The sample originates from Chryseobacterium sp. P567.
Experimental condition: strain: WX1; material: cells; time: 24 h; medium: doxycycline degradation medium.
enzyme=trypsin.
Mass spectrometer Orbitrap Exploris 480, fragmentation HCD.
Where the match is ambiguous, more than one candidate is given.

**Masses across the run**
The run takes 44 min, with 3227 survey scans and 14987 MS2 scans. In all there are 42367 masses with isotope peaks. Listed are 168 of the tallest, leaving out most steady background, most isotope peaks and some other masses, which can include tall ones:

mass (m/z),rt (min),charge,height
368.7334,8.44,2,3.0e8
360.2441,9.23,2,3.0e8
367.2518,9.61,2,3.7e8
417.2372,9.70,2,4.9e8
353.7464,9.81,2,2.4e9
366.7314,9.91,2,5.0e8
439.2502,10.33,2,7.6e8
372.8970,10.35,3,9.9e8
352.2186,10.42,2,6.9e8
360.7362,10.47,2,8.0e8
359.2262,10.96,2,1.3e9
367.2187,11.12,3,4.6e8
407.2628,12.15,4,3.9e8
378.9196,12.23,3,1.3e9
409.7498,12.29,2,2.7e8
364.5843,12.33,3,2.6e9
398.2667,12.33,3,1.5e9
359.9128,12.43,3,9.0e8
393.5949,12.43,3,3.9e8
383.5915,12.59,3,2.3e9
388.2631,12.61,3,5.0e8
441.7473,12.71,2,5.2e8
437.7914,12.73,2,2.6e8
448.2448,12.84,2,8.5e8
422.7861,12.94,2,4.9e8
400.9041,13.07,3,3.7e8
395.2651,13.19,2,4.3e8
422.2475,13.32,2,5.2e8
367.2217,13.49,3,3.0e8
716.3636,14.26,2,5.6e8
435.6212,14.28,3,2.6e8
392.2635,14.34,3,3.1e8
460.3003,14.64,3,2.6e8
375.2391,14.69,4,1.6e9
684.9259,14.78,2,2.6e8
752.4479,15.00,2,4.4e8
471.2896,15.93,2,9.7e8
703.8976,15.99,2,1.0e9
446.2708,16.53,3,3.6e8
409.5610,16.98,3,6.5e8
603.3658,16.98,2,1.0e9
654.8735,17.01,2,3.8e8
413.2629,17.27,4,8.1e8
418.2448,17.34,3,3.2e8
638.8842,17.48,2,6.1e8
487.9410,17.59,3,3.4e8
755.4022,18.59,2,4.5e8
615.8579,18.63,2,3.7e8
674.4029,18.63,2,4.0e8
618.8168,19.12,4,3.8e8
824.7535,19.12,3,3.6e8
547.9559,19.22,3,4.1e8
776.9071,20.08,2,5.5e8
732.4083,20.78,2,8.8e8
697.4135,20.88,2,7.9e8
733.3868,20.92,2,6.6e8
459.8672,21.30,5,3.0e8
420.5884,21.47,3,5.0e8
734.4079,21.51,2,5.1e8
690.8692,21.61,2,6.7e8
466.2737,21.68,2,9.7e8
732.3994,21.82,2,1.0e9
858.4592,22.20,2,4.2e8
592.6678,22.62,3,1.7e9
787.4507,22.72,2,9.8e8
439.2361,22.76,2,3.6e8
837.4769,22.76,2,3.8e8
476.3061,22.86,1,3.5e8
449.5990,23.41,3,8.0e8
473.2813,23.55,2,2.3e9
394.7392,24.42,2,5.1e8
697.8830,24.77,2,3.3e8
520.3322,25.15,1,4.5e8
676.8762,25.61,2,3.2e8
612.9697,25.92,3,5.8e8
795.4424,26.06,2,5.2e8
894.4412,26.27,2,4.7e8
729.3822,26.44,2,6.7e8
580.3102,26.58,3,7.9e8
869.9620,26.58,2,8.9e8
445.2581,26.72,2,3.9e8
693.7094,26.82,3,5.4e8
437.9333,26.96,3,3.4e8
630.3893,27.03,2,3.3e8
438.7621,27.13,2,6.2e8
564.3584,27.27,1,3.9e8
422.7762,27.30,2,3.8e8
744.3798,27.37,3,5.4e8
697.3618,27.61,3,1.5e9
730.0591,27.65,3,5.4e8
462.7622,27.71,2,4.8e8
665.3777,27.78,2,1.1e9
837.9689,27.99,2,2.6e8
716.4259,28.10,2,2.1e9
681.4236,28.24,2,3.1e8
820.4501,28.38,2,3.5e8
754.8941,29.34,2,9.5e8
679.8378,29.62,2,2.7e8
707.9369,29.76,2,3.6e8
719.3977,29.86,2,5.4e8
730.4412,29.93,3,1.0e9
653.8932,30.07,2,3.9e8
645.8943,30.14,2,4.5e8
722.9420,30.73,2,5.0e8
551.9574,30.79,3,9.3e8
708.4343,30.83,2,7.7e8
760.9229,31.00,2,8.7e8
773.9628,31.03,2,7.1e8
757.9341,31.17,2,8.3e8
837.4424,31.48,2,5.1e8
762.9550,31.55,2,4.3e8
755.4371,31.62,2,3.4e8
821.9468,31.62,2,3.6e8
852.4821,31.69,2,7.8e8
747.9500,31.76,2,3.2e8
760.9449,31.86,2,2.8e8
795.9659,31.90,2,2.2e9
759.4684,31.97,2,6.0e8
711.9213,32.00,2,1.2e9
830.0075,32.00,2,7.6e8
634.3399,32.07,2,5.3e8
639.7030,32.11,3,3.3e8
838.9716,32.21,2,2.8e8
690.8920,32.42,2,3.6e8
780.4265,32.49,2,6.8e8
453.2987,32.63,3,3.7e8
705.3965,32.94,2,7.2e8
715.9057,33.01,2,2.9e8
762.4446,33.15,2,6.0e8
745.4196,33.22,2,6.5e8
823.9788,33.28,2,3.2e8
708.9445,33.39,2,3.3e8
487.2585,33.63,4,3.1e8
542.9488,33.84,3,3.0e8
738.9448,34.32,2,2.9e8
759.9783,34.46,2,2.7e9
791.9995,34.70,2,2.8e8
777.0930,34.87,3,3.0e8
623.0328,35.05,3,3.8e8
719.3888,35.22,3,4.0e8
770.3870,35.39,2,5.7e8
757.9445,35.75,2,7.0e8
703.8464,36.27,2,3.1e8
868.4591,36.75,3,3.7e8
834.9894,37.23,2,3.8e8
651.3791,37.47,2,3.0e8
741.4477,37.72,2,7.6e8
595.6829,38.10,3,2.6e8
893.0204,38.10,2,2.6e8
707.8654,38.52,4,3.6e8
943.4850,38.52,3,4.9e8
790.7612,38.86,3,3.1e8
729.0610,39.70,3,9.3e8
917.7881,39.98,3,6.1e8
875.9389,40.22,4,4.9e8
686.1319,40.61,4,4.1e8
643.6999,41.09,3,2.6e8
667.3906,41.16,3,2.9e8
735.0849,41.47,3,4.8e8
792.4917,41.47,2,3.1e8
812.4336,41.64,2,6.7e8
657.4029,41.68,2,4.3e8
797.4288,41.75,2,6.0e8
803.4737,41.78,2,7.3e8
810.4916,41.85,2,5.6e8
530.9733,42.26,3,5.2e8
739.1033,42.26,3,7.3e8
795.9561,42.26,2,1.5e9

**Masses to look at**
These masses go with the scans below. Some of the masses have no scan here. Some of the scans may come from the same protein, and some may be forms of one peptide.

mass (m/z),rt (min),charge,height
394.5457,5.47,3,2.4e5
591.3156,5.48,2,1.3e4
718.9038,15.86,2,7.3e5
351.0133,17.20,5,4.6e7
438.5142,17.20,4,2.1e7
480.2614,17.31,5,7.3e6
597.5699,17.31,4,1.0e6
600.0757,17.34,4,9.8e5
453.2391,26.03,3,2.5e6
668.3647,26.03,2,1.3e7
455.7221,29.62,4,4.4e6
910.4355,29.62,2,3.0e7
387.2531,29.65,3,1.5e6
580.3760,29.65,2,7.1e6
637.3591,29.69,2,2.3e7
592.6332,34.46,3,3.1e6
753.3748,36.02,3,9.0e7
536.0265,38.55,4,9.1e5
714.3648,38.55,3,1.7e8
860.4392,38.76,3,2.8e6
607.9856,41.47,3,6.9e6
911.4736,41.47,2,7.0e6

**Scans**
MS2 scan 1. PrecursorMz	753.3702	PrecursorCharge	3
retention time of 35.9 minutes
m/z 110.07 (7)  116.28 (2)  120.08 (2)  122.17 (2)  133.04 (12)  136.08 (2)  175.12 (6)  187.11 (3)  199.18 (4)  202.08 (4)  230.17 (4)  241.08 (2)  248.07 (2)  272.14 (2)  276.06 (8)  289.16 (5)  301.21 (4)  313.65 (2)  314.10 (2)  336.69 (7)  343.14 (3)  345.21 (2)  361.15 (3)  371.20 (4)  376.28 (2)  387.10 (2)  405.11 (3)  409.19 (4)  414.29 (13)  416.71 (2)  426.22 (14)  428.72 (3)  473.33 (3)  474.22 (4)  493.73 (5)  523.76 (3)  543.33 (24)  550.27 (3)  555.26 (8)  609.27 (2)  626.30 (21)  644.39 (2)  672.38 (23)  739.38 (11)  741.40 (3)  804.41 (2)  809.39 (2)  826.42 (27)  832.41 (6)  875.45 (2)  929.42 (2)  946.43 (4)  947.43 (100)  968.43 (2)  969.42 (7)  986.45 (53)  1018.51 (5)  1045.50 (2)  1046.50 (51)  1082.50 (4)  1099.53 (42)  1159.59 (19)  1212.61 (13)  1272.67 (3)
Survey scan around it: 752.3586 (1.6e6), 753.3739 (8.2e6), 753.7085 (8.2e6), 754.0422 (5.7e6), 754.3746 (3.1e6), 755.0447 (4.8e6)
Candidates:
1. (tmt)-AIEEC(cam)DVIIC(cam)SLAEHNR	0.90
What each peak is: 110.07 is immonium H | 133.04 is immonium C(cam) | 175.12 is y1 | 230.17 is tag ion | 248.07 is int(C(cam)S) | 272.14 is y2-17 | 276.06 is int(C(cam)D) | 289.16 is y2 | 301.21 is b1 | 313.65 is y5^2+ | 343.14 is int(IC(cam)S-18) | 361.15 is int(IC(cam)S) | 387.10 is int(EC(cam)D-18) | 405.11 is int(EC(cam)D) | 409.19 is y3-17 | 414.29 is b2 | 426.22 is y3 | 493.73 is y8^2+ | 543.33 is b3 | 550.27 is y9^2+ | 555.26 is y4 | 609.27 is y5-17 | 626.30 is y5 | 672.38 is b4 | 739.38 is y6 | 804.41 is a5 | 809.39 is y7-17 | 826.42 is y7 | 832.41 is b5 | 929.42 is b6-18 | 947.43 is b6 | 968.43 is y8-18 | 969.42 is y8-17 | 986.45 is y8 | 1018.51 is a7 | 1046.50 is b7 | 1082.50 is y9-17 | 1099.53 is y9 | 1159.59 is b8 | 1212.61 is y10 | 1272.67 is b9

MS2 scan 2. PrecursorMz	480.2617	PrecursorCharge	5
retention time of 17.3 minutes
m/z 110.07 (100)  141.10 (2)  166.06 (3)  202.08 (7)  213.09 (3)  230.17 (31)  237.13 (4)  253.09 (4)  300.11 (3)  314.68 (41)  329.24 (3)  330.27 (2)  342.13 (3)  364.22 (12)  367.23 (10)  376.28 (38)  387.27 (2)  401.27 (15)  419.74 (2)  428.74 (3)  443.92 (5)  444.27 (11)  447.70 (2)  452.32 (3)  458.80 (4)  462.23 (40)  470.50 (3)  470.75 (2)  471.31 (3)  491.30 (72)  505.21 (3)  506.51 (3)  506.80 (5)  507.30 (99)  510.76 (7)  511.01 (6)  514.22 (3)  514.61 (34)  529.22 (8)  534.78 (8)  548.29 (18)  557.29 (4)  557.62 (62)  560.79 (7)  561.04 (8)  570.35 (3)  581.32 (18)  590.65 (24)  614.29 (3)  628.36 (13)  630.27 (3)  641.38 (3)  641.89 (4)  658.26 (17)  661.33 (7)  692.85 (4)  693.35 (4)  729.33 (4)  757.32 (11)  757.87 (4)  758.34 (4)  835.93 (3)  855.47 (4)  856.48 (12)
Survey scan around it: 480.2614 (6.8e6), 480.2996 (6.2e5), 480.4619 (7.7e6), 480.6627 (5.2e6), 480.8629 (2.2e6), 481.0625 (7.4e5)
Candidates:
1. (tmt)-VDK(tmt)PN(deam)C(cam)RPDEVHDK(tmt)	0.99
What each peak is: 110.07 is immonium H | 213.09 is int(PN(deam)) | 230.17 is tag ion | 237.13 is int(VH) | 253.09 is int(HD) | 314.68 is y3^2+ | 329.24 is b1 | 342.13 is int(PDE) | 364.22 is y4^2+ | 376.28 is y1 | 401.27 is b3^2+ | 419.74 is y5-18^2+ | 428.74 is y5^2+ | 443.92 is b7^3+ | 444.27 is b2 | 462.23 is y9^3+ | 491.30 is y2 | 507.30 is b5^2+ | 514.61 is b9^3+ | 529.22 is int(PN(deam)C(cam)R) | 534.78 is y7^2+ | 557.62 is b10^3+ | 570.35 is int(DK(tmt)P) | 590.65 is b11^3+ | 628.36 is y3 | 692.85 is y9^2+ | 693.35 is y9^2+ M+1 | 835.93 is b10^2+ | 856.48 is y5

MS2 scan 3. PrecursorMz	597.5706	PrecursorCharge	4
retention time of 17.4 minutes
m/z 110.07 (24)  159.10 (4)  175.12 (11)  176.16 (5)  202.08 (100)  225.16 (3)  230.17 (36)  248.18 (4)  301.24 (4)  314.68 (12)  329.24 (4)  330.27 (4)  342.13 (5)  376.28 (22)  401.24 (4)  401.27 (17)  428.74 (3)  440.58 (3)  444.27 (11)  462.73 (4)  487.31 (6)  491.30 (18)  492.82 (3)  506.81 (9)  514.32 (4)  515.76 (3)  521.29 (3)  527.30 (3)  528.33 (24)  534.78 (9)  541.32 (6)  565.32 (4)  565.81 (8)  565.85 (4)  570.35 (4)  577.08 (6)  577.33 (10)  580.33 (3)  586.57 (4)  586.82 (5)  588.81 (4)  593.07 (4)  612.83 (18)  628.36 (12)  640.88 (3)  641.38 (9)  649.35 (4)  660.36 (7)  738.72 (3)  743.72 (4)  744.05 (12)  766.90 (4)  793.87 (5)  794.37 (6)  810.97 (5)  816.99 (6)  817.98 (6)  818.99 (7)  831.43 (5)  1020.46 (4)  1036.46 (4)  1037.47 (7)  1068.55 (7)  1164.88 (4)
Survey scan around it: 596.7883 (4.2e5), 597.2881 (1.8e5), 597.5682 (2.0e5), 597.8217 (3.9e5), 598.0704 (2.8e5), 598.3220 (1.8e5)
Relative to scan 2, this peptide measures about 10.02 Da lighter. Recurring here: scan 2's b2, b3^2+, y1, y2, y3, y3^2+, y5^2+ and y7^2+. Shifted by that mass, divided by the ion's charge: scan 2's b7^3+ to 440.58.
Candidates:
1. (tmt)-VDK(tmt)PNC(triox)RPDEVHDK(tmt)	0.90
What each peak is: 110.07 is immonium H | 230.17 is tag ion | 301.24 is a1 | 314.68 is y3^2+ | 329.24 is b1 | 342.13 is int(PDE) | 376.28 is y1 | 401.27 is b3^2+ | 428.74 is y5^2+ | 440.58 is b7^3+ | 444.27 is b2 | 491.30 is y2 | 506.81 is b5^2+ | 534.78 is y7^2+ | 570.35 is int(DK(tmt)P) | 593.07 is parent-18^4+ | 612.83 is y8^2+ | 628.36 is y3 | 660.36 is b7^2+ | 793.87 is y11^2+ | 794.37 is y11^2+ M+1 | 1068.55 is y7

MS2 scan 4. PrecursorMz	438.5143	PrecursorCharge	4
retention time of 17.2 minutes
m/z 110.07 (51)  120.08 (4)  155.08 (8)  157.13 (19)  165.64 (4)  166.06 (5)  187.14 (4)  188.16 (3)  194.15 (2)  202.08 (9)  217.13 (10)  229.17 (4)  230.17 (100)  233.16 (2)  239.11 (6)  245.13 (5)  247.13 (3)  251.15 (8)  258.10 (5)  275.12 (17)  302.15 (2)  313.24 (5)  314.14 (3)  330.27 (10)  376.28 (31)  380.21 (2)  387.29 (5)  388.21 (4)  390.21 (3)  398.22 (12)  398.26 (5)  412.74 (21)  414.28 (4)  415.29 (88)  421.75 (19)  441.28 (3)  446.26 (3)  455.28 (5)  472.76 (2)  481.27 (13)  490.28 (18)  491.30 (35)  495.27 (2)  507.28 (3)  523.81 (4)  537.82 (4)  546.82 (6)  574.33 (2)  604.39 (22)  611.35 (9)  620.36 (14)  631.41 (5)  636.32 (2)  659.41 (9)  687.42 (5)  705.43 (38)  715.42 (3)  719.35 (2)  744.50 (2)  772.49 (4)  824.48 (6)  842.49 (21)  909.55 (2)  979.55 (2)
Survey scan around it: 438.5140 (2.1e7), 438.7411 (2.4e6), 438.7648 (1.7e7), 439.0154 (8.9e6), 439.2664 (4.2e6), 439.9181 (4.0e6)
Candidates:
1. (tmt)-KGPFIHHTLDK(tmt)	0.50
2. K(tmt)GPFIHHTLDK(tmt)	0.45
The site of the modification is ambiguous.
What each peak is for the first candidate: 110.07 is immonium H | 120.08 is immonium F | 155.08 is int(GP) | 217.13 is int(PF-28) | 230.17 is tag ion | 239.11 is int(HT) | 245.13 is int(PF) | 247.13 is int(HH-28) | 251.15 is int(IH) | 275.12 is int(HH) | 302.15 is int(GPF) | 330.27 is a1 | 376.28 is y1 | 387.29 is a2 | 388.21 is int(IHH) | 398.22 is int(FIH) | 398.26 is b2-17 | 412.74 is y5-18^2+ | 415.29 is b2 | 421.75 is y5^2+ | 446.26 is y9^3+ | 455.28 is b6^2+ | 481.27 is y6-18^2+ | 490.28 is y6^2+ | 491.30 is y2 | 495.27 is int(PFIH) | 523.81 is b7^2+ | 537.82 is y7-18^2+ | 546.82 is y7^2+ | 574.33 is b8^2+ | 604.39 is y3 | 611.35 is y8-18^2+ | 620.36 is y8^2+ | 631.41 is a4 | 659.41 is b4 | 687.42 is y4-18 | 705.43 is y4 | 744.50 is a5 | 772.49 is b5 | 824.48 is y5-18 | 842.49 is y5 | 909.55 is b6 | 979.55 is y6

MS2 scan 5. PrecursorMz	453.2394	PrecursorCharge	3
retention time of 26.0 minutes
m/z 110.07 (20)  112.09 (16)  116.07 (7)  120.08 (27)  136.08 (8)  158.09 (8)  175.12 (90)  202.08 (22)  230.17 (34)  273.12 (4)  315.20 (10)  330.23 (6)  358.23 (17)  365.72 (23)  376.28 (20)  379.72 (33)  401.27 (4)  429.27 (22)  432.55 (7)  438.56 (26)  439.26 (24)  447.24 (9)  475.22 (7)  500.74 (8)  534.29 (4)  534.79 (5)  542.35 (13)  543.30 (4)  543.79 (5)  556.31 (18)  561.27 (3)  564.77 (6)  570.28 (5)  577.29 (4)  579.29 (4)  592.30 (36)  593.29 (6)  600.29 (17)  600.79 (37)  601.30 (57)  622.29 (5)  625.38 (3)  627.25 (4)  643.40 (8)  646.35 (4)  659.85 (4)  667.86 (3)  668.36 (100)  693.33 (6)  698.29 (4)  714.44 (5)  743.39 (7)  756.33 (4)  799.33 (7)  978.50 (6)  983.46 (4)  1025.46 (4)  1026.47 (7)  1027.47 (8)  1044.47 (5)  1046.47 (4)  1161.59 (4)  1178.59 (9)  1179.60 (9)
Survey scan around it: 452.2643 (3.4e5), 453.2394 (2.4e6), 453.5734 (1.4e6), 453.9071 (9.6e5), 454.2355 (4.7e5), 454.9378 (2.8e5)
Candidates:
1. (tmt)-QALTAFGAGDR plus a sodium ion in place of a proton (+21.982 Da), site not determined	0.90
What each peak is: 112.09 is immonium R-17 | 120.08 is immonium F | 158.09 is y1-17 | 175.12 is y1 | 230.17 is tag ion | 330.23 is a1 | 358.23 is b1 | 401.27 is a2 | 429.27 is b2 | 447.24 is parent-18^3+ | 500.74 is y10^2+ | 542.35 is b3 | 625.38 is b4-18 | 627.25 is y6-17 | 643.40 is b4 | 698.29 is y7-17 | 714.44 is b5 | 799.33 is y8-17 | 983.46 is y10-17

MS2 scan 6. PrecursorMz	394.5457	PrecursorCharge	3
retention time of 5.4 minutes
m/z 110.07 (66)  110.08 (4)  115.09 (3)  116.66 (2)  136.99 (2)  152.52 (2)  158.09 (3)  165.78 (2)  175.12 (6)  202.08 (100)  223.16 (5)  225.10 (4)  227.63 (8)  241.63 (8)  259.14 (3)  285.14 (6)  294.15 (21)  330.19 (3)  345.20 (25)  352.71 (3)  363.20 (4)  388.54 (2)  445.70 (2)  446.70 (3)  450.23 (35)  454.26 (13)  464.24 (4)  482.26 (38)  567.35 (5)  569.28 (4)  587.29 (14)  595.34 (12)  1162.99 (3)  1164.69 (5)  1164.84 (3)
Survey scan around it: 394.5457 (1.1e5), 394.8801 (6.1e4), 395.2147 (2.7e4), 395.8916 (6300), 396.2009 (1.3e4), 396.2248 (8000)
Candidates:
1. (tmt)-DHLHSSTR	0.99
What each peak is: 110.07 is immonium H | 158.09 is y1-17 | 175.12 is y1 | 225.10 is int(HS) | 241.63 is b2^2+ | 259.14 is y2-17 | 285.14 is y5-18^2+ | 294.15 is y5^2+ | 345.20 is b1 | 363.20 is y3 | 388.54 is parent-18^3+ | 450.23 is y4 | 454.26 is a2 | 464.24 is b2-18 | 482.26 is b2 | 567.35 is a3 | 569.28 is y5-18 | 587.29 is y5 | 595.34 is b3

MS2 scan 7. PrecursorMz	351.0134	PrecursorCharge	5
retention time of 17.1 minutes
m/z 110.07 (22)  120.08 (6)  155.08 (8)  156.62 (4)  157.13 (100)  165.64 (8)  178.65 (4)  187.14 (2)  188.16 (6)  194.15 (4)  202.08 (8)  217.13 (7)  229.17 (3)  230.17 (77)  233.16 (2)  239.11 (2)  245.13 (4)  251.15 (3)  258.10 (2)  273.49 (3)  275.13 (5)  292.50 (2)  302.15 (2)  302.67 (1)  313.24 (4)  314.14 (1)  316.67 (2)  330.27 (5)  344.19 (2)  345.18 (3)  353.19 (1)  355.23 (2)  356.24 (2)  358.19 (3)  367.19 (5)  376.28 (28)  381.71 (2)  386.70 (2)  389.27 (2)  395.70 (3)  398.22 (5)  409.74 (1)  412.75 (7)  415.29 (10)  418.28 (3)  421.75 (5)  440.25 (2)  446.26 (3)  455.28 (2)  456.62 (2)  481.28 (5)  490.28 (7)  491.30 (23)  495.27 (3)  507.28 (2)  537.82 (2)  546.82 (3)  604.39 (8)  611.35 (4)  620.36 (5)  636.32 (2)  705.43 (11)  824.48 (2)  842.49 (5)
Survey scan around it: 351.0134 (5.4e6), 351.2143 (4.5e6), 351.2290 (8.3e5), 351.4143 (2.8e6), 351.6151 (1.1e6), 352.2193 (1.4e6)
Candidates:
1. K(tmt)GPFIHHTLDK(tmt)	0.95
2. (tmt)-KGPFIHHTLDK(tmt)	0.05
The site of the modification is ambiguous.
What each peak is for the first candidate: 110.07 is immonium H | 120.08 is immonium F | 230.17 is tag ion | 302.15 is int(GPF) | 330.27 is a1 | 376.28 is y1 | 398.22 is int(FIH) | 412.75 is y5-18^2+ | 415.29 is b2 | 421.75 is y5^2+ | 446.26 is y9^3+ | 455.28 is b6^2+ | 481.28 is y6-18^2+ | 490.28 is y6^2+ | 491.30 is y2 | 495.27 is int(PFIH) | 537.82 is y7-18^2+ | 546.82 is y7^2+ | 604.39 is y3 | 611.35 is y8-18^2+ | 620.36 is y8^2+ | 705.43 is y4 | 824.48 is y5-18 | 842.49 is y5

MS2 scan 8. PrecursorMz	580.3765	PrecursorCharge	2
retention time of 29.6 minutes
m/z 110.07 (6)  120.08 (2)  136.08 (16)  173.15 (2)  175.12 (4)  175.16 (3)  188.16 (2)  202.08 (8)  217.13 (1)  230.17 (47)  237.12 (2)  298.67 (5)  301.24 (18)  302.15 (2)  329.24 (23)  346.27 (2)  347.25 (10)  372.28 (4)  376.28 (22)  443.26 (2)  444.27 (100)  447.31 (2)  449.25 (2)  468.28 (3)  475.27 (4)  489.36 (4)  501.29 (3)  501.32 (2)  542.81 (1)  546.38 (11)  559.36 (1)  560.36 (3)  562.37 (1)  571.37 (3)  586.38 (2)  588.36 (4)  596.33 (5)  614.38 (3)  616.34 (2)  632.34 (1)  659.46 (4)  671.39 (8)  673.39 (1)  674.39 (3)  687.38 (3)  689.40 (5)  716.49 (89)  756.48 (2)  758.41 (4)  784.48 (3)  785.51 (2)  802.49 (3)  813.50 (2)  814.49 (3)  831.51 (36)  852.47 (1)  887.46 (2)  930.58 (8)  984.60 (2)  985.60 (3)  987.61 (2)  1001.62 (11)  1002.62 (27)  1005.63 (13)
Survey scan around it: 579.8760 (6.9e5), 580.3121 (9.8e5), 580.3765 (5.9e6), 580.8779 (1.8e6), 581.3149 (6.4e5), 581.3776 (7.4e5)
Candidates:
1. (tmt)-VN(deam)GLGLK(tmt)	0.99
What each peak is: 230.17 is tag ion | 301.24 is a1 | 329.24 is b1 | 376.28 is y1 | 444.27 is b2 | 489.36 is y2 | 501.29 is b3 | 546.38 is y3 | 571.37 is parent-18^2+ | 586.38 is a4 | 614.38 is b4 | 659.46 is y4 | 671.39 is b5 | 716.49 is y5 | 756.48 is a6 | 784.48 is b6 | 814.49 is y6-17 | 831.51 is y6

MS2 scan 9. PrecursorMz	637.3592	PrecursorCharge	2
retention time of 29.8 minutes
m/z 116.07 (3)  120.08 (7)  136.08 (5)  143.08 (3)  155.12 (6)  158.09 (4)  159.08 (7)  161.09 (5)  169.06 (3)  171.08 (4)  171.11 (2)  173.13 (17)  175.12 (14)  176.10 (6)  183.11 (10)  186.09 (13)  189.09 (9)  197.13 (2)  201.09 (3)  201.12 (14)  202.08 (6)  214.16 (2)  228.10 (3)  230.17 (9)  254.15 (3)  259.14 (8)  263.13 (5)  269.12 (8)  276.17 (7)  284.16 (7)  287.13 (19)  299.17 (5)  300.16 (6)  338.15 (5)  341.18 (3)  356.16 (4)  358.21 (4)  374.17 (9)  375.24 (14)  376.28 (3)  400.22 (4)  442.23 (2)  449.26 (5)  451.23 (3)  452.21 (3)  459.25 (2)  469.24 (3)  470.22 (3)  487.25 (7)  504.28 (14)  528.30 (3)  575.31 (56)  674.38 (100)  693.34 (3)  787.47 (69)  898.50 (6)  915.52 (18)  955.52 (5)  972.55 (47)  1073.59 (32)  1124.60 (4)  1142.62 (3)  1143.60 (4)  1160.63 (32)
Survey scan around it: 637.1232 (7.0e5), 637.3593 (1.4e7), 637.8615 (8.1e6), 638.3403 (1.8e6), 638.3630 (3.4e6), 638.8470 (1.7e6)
Candidates:
1. ISTGQIVAEVTR	0.99
What each peak is: 158.09 is y1-17 | 159.08 is int(TG) | 161.09 is int(ST-28) | 171.08 is int(ST-18) | 171.11 is int(VA) | 173.13 is a2 | 175.12 is y1 | 183.11 is b2-18 | 186.09 is int(GQ) | 189.09 is int(ST) | 201.09 is int(AE) | 201.12 is b2 | 259.14 is y2-17 | 269.12 is int(TGQ-18) | 276.17 is y2 | 284.16 is b3-18 | 287.13 is int(TGQ) | 299.17 is int(GQI) | 300.16 is int(VAE) | 341.18 is b4-18 | 358.21 is y3-17 | 374.17 is int(STGQ) | 375.24 is y3 | 400.22 is int(TGQI) | 449.26 is y8-18^2+ | 459.25 is a5 | 469.24 is b5-18 | 470.22 is b5-17 | 487.25 is b5 | 504.28 is y4 | 528.30 is y10-18^2+ | 575.31 is y5 | 674.38 is y6 | 787.47 is y7 | 898.50 is y8-17 | 915.52 is y8 | 955.52 is y9-17 | 972.55 is y9 | 1073.59 is y10 | 1142.62 is y11-18 | 1143.60 is y11-17 | 1160.63 is y11

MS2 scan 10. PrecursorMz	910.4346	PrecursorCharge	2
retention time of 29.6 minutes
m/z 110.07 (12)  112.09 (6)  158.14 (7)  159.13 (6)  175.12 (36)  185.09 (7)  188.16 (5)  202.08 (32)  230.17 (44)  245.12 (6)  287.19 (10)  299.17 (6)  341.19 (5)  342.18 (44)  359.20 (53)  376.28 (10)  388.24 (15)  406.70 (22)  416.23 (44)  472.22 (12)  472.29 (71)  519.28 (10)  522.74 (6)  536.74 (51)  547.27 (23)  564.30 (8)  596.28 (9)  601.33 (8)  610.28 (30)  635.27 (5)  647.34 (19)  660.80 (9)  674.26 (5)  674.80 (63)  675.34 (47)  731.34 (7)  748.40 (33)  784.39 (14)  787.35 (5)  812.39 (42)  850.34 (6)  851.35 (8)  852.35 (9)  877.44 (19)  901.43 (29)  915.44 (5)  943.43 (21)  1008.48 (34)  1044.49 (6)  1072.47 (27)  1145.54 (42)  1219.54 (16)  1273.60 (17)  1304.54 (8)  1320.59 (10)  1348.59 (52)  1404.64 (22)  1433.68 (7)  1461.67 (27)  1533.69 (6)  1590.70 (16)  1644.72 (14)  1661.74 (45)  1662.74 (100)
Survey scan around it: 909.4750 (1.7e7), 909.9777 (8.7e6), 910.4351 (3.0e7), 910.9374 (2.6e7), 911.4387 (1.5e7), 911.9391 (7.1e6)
Candidates:
1. (tmt)-GEMQHMEFEIPSR	0.99
What each peak is: 110.07 is immonium H | 112.09 is immonium R-17 | 175.12 is y1 | 185.09 is int(PS) | 230.17 is tag ion | 245.12 is y2-17 | 287.19 is b1 | 341.19 is y3-18 | 342.18 is y3-17 | 359.20 is y3 | 388.24 is a2 | 416.23 is b2 | 472.22 is b6^2+ | 472.29 is y4 | 519.28 is a3 | 536.74 is b7^2+ | 547.27 is b3 | 601.33 is y5 | 610.28 is b8^2+ | 647.34 is a4 | 674.80 is b9^2+ | 675.34 is b4 | 731.34 is b10^2+ | 748.40 is y6 | 784.39 is a5 | 812.39 is b5 | 877.44 is y7 | 901.43 is parent-18^2+ | 943.43 is b6 | 1008.48 is y8 | 1044.49 is a7 | 1072.47 is b7 | 1145.54 is y9 | 1219.54 is b8 | 1273.60 is y10 | 1320.59 is a9 | 1348.59 is b9 | 1404.64 is y11 | 1433.68 is a10 | 1461.67 is b10 | 1533.69 is y12

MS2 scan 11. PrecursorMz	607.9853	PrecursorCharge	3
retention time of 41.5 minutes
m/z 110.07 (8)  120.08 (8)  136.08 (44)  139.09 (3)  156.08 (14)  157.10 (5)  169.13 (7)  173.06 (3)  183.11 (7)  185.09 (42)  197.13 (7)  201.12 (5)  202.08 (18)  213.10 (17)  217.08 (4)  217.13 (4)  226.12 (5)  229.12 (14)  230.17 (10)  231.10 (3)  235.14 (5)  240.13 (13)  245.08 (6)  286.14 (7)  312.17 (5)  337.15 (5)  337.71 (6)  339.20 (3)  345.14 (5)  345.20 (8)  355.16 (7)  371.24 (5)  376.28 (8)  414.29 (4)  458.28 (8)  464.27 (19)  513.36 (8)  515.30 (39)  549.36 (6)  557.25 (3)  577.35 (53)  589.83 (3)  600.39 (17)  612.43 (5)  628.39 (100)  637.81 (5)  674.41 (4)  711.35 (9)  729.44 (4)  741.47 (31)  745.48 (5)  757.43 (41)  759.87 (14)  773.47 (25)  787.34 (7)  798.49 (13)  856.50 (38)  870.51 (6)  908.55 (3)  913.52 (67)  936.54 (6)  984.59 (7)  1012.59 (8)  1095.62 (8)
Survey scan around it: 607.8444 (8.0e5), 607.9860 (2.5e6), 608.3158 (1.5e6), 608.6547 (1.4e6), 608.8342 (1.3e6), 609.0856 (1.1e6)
Candidates:
1. (tmt)-SFIPVYVTENMVGH	0.99
What each peak is: 110.07 is immonium H | 120.08 is immonium F | 136.08 is immonium Y | 156.08 is y1 | 213.10 is y2 | 230.17 is tag ion | 312.17 is y3 | 345.14 is int(TEN) | 464.27 is b2 | 549.36 is a3 | 557.25 is y5 | 577.35 is b3 | 674.41 is b4 | 745.48 is a5 | 773.47 is b5 | 787.34 is y7 | 908.55 is a6 | 936.54 is b6

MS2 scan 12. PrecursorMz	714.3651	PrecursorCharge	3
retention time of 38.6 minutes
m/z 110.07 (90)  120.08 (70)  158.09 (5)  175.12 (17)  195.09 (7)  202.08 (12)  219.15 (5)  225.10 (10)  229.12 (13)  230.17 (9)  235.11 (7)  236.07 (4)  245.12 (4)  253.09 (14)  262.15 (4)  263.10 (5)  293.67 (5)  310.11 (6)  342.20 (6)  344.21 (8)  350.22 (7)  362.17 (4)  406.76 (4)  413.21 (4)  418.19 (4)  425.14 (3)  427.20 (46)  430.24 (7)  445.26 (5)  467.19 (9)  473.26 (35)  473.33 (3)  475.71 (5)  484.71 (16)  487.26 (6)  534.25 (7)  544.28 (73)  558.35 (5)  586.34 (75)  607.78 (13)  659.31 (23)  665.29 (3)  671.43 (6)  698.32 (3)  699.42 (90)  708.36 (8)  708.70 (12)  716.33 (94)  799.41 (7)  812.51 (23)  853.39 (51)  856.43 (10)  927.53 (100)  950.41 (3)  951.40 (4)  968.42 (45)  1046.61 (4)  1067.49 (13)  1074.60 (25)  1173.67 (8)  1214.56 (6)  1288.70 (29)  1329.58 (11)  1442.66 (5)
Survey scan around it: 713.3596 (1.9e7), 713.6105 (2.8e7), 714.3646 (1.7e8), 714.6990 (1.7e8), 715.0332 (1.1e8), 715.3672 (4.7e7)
Candidates:
1. (tmt)-NELIIDFVDHGDGGPASR	0.99
What each peak is: 110.07 is immonium H | 120.08 is immonium F | 158.09 is y1-17 | 175.12 is y1 | 195.09 is int(HG) | 225.10 is int(DH-28) | 229.12 is int(ID) | 230.17 is tag ion | 235.11 is int(DF-28) | 245.12 is y2-17 | 253.09 is int(DH) | 262.15 is y2 | 263.10 is int(DF) | 310.11 is int(DHG) | 342.20 is int(IID) | 344.21 is b1 | 362.17 is int(DFV) | 413.21 is y4-17 | 418.19 is y9-18^2+ | 425.14 is int(DHGD) | 427.20 is y9^2+ | 430.24 is y4 | 445.26 is a2 | 473.26 is b2 | 475.71 is y10-18^2+ | 484.71 is y10^2+ | 487.26 is y5 | 534.25 is y11^2+ | 544.28 is y6 | 558.35 is a3 | 586.34 is b3 | 607.78 is y12^2+ | 659.31 is y7 | 665.29 is y13^2+ | 671.43 is a4 | 698.32 is y8-18 | 699.42 is b4 | 708.36 is parent-18^3+ | 708.70 is parent-17^3+ | 716.33 is y8 | 799.41 is b12^2+ | 812.51 is b5 | 853.39 is y9 | 856.43 is b14^2+ | 927.53 is b6 | 950.41 is y10-18 | 951.40 is y10-17 | 968.42 is y10 | 1046.61 is a7 | 1067.49 is y11 | 1074.60 is b7 | 1173.67 is b8 | 1214.56 is y12 | 1288.70 is b9 | 1329.58 is y13 | 1442.66 is y14

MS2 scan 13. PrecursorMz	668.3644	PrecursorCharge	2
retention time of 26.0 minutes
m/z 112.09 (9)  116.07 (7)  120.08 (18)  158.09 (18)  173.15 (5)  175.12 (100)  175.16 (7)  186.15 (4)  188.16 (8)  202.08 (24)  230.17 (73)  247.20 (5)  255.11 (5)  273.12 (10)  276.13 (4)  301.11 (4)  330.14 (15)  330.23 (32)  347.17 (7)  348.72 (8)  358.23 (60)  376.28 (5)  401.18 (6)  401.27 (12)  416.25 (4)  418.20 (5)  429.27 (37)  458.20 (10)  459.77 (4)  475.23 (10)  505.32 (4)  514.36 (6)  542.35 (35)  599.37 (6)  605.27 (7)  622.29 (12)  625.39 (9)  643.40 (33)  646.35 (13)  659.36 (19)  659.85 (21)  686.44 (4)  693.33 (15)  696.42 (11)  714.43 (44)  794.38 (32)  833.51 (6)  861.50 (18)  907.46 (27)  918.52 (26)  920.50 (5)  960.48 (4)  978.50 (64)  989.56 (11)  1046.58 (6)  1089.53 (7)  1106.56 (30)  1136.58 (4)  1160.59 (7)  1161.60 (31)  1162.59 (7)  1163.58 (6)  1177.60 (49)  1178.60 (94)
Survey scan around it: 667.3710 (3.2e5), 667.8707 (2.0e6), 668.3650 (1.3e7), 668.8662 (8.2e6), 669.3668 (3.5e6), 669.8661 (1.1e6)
Compared with scan 5, the neutral mass is about 21.98 Da lighter. Shared peaks include that scan's b1, b2, b3, b4, b5 and y1.
Candidates:
1. (tmt)-QALTAFGAGDR	0.99
What each peak is: 112.09 is immonium R-17 | 120.08 is immonium F | 158.09 is y1-17 | 175.12 is y1 | 230.17 is tag ion | 273.12 is y2-17 | 276.13 is int(AFG) | 301.11 is int(GAGD) | 330.14 is y3-17 | 330.23 is a1 | 347.17 is y3 | 358.23 is b1 | 401.18 is y4-17 | 401.27 is a2 | 418.20 is y4 | 429.27 is b2 | 458.20 is y5-17 | 475.23 is y5 | 514.36 is a3 | 542.35 is b3 | 605.27 is y6-17 | 622.29 is y6 | 625.39 is b4-18 | 643.40 is b4 | 659.36 is parent-18^2+ | 659.85 is parent-17^2+ | 686.44 is a5 | 693.33 is y7 | 696.42 is b5-18 | 714.43 is b5 | 794.38 is y8 | 833.51 is a6 | 861.50 is b6 | 907.46 is y9 | 918.52 is b7 | 960.48 is y10-18 | 978.50 is y10 | 989.56 is b8 | 1046.58 is b9 | 1161.60 is b10

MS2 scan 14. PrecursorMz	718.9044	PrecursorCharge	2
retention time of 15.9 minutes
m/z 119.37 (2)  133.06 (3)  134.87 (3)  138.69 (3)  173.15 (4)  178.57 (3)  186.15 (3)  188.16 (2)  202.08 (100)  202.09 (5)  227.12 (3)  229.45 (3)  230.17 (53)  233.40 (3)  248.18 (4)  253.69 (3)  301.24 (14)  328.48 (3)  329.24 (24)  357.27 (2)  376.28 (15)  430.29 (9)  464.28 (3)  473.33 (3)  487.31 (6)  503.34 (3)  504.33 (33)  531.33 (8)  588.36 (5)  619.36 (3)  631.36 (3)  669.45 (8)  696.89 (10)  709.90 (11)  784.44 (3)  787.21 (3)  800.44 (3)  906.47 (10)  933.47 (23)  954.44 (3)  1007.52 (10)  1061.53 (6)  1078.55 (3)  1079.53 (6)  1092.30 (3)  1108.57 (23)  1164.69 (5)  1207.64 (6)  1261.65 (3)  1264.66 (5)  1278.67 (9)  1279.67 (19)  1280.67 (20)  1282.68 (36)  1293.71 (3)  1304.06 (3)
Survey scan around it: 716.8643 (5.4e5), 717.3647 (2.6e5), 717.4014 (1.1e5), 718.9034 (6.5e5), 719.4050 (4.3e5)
Candidates:
1. (tmt)-VTTGETDQK(tmt)	0.99
What each peak is: 230.17 is tag ion | 301.24 is a1 | 329.24 is b1 | 376.28 is y1 | 430.29 is b2 | 487.31 is y2-17 | 503.34 is a3 | 504.33 is y2 | 531.33 is b3 | 588.36 is b4 | 619.36 is y3 | 709.90 is parent-18^2+ | 800.44 is b6-18 | 906.47 is y6 | 933.47 is b7 | 1007.52 is y7 | 1061.53 is b8 | 1108.57 is y8

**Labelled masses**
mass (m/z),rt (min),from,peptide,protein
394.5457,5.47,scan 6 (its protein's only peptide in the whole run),(tmt)-DHLHSSTR,Outer membrane protein/protective antigen OMA87 (A0A411DHC4) (rests on one peptide)
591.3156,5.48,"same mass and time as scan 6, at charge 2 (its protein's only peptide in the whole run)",(tmt)-DHLHSSTR,Outer membrane protein/protective antigen OMA87 (A0A411DHC4) (rests on one peptide)
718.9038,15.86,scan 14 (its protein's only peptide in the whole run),(tmt)-VTTGETDQK(tmt),Efflux RND transporter periplasmic adaptor subunit (A0AAD1DUX8) (rests on one peptide)
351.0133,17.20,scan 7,K(tmt)GPFIHHTLDK(tmt) (site uncertain),rpsS
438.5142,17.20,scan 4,(tmt)-KGPFIHHTLDK(tmt) (site uncertain),rpsS
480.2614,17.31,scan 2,(tmt)-VDK(tmt)PN(deam)C(cam)RPDEVHDK(tmt),typA
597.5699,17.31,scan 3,(tmt)-VDK(tmt)PNC(triox)RPDEVHDK(tmt),typA
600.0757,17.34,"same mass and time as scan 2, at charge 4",(tmt)-VDK(tmt)PN(deam)C(cam)RPDEVHDK(tmt),typA
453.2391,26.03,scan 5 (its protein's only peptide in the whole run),(tmt)-QALTAFGAGDR with a sodium ion in place of a proton (+21.982 Da) (unlocalised),G-D-S-L family lipolytic protein (A0AAJ1VIW5) (rests on one peptide)
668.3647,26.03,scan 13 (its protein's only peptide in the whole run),(tmt)-QALTAFGAGDR,G-D-S-L family lipolytic protein (A0AAJ1VIW5) (rests on one peptide)
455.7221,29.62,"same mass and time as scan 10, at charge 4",(tmt)-GEMQHMEFEIPSR,typA
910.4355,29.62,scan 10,(tmt)-GEMQHMEFEIPSR,typA
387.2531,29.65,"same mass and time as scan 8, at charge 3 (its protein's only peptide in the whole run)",(tmt)-VN(deam)GLGLK(tmt),Alkaline phosphatase family protein (A0A411DI81) (rests on one peptide)
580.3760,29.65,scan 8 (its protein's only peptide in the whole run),(tmt)-VN(deam)GLGLK(tmt),Alkaline phosphatase family protein (A0A411DI81) (rests on one peptide)
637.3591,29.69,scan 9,ISTGQIVAEVTR,Siderophore-interacting protein (A0A411DLY3)
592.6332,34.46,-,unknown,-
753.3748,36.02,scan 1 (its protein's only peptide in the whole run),(tmt)-AIEEC(cam)DVIIC(cam)SLAEHNR,NADPH-dependent oxidoreductase (A0A411DQ36) (rests on one peptide)
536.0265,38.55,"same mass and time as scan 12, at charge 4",(tmt)-NELIIDFVDHGDGGPASR,Siderophore-interacting protein (A0A411DLY3)
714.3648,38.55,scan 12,(tmt)-NELIIDFVDHGDGGPASR,Siderophore-interacting protein (A0A411DLY3)
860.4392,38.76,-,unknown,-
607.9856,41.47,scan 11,(tmt)-SFIPVYVTENMVGH,rpsS
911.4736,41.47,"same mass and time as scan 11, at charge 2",(tmt)-SFIPVYVTENMVGH,rpsS

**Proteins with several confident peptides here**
- Scans 2, 3 and 10: 2 peptides of Large ribosomal subunit assembly factor BipA (typA, A0A411DHI4, Chryseobacterium indologenes). These scans cover residues 129-142 and 430-442 of its 601 residues.
- Scans 4, 7 and 11: 2 peptides of Small ribosomal subunit protein uS19 (rpsS, A0A0N0IVC5, Chryseobacterium indologenes). These scans cover residues 7-17 and 56-69 of its 92 residues.
- Scans 9 and 12: 2 peptides of Siderophore-interacting protein (EU348_09345, A0A411DLY3, Chryseobacterium indologenes). These scans cover residues 4-15 and 92-109 of its 270 residues.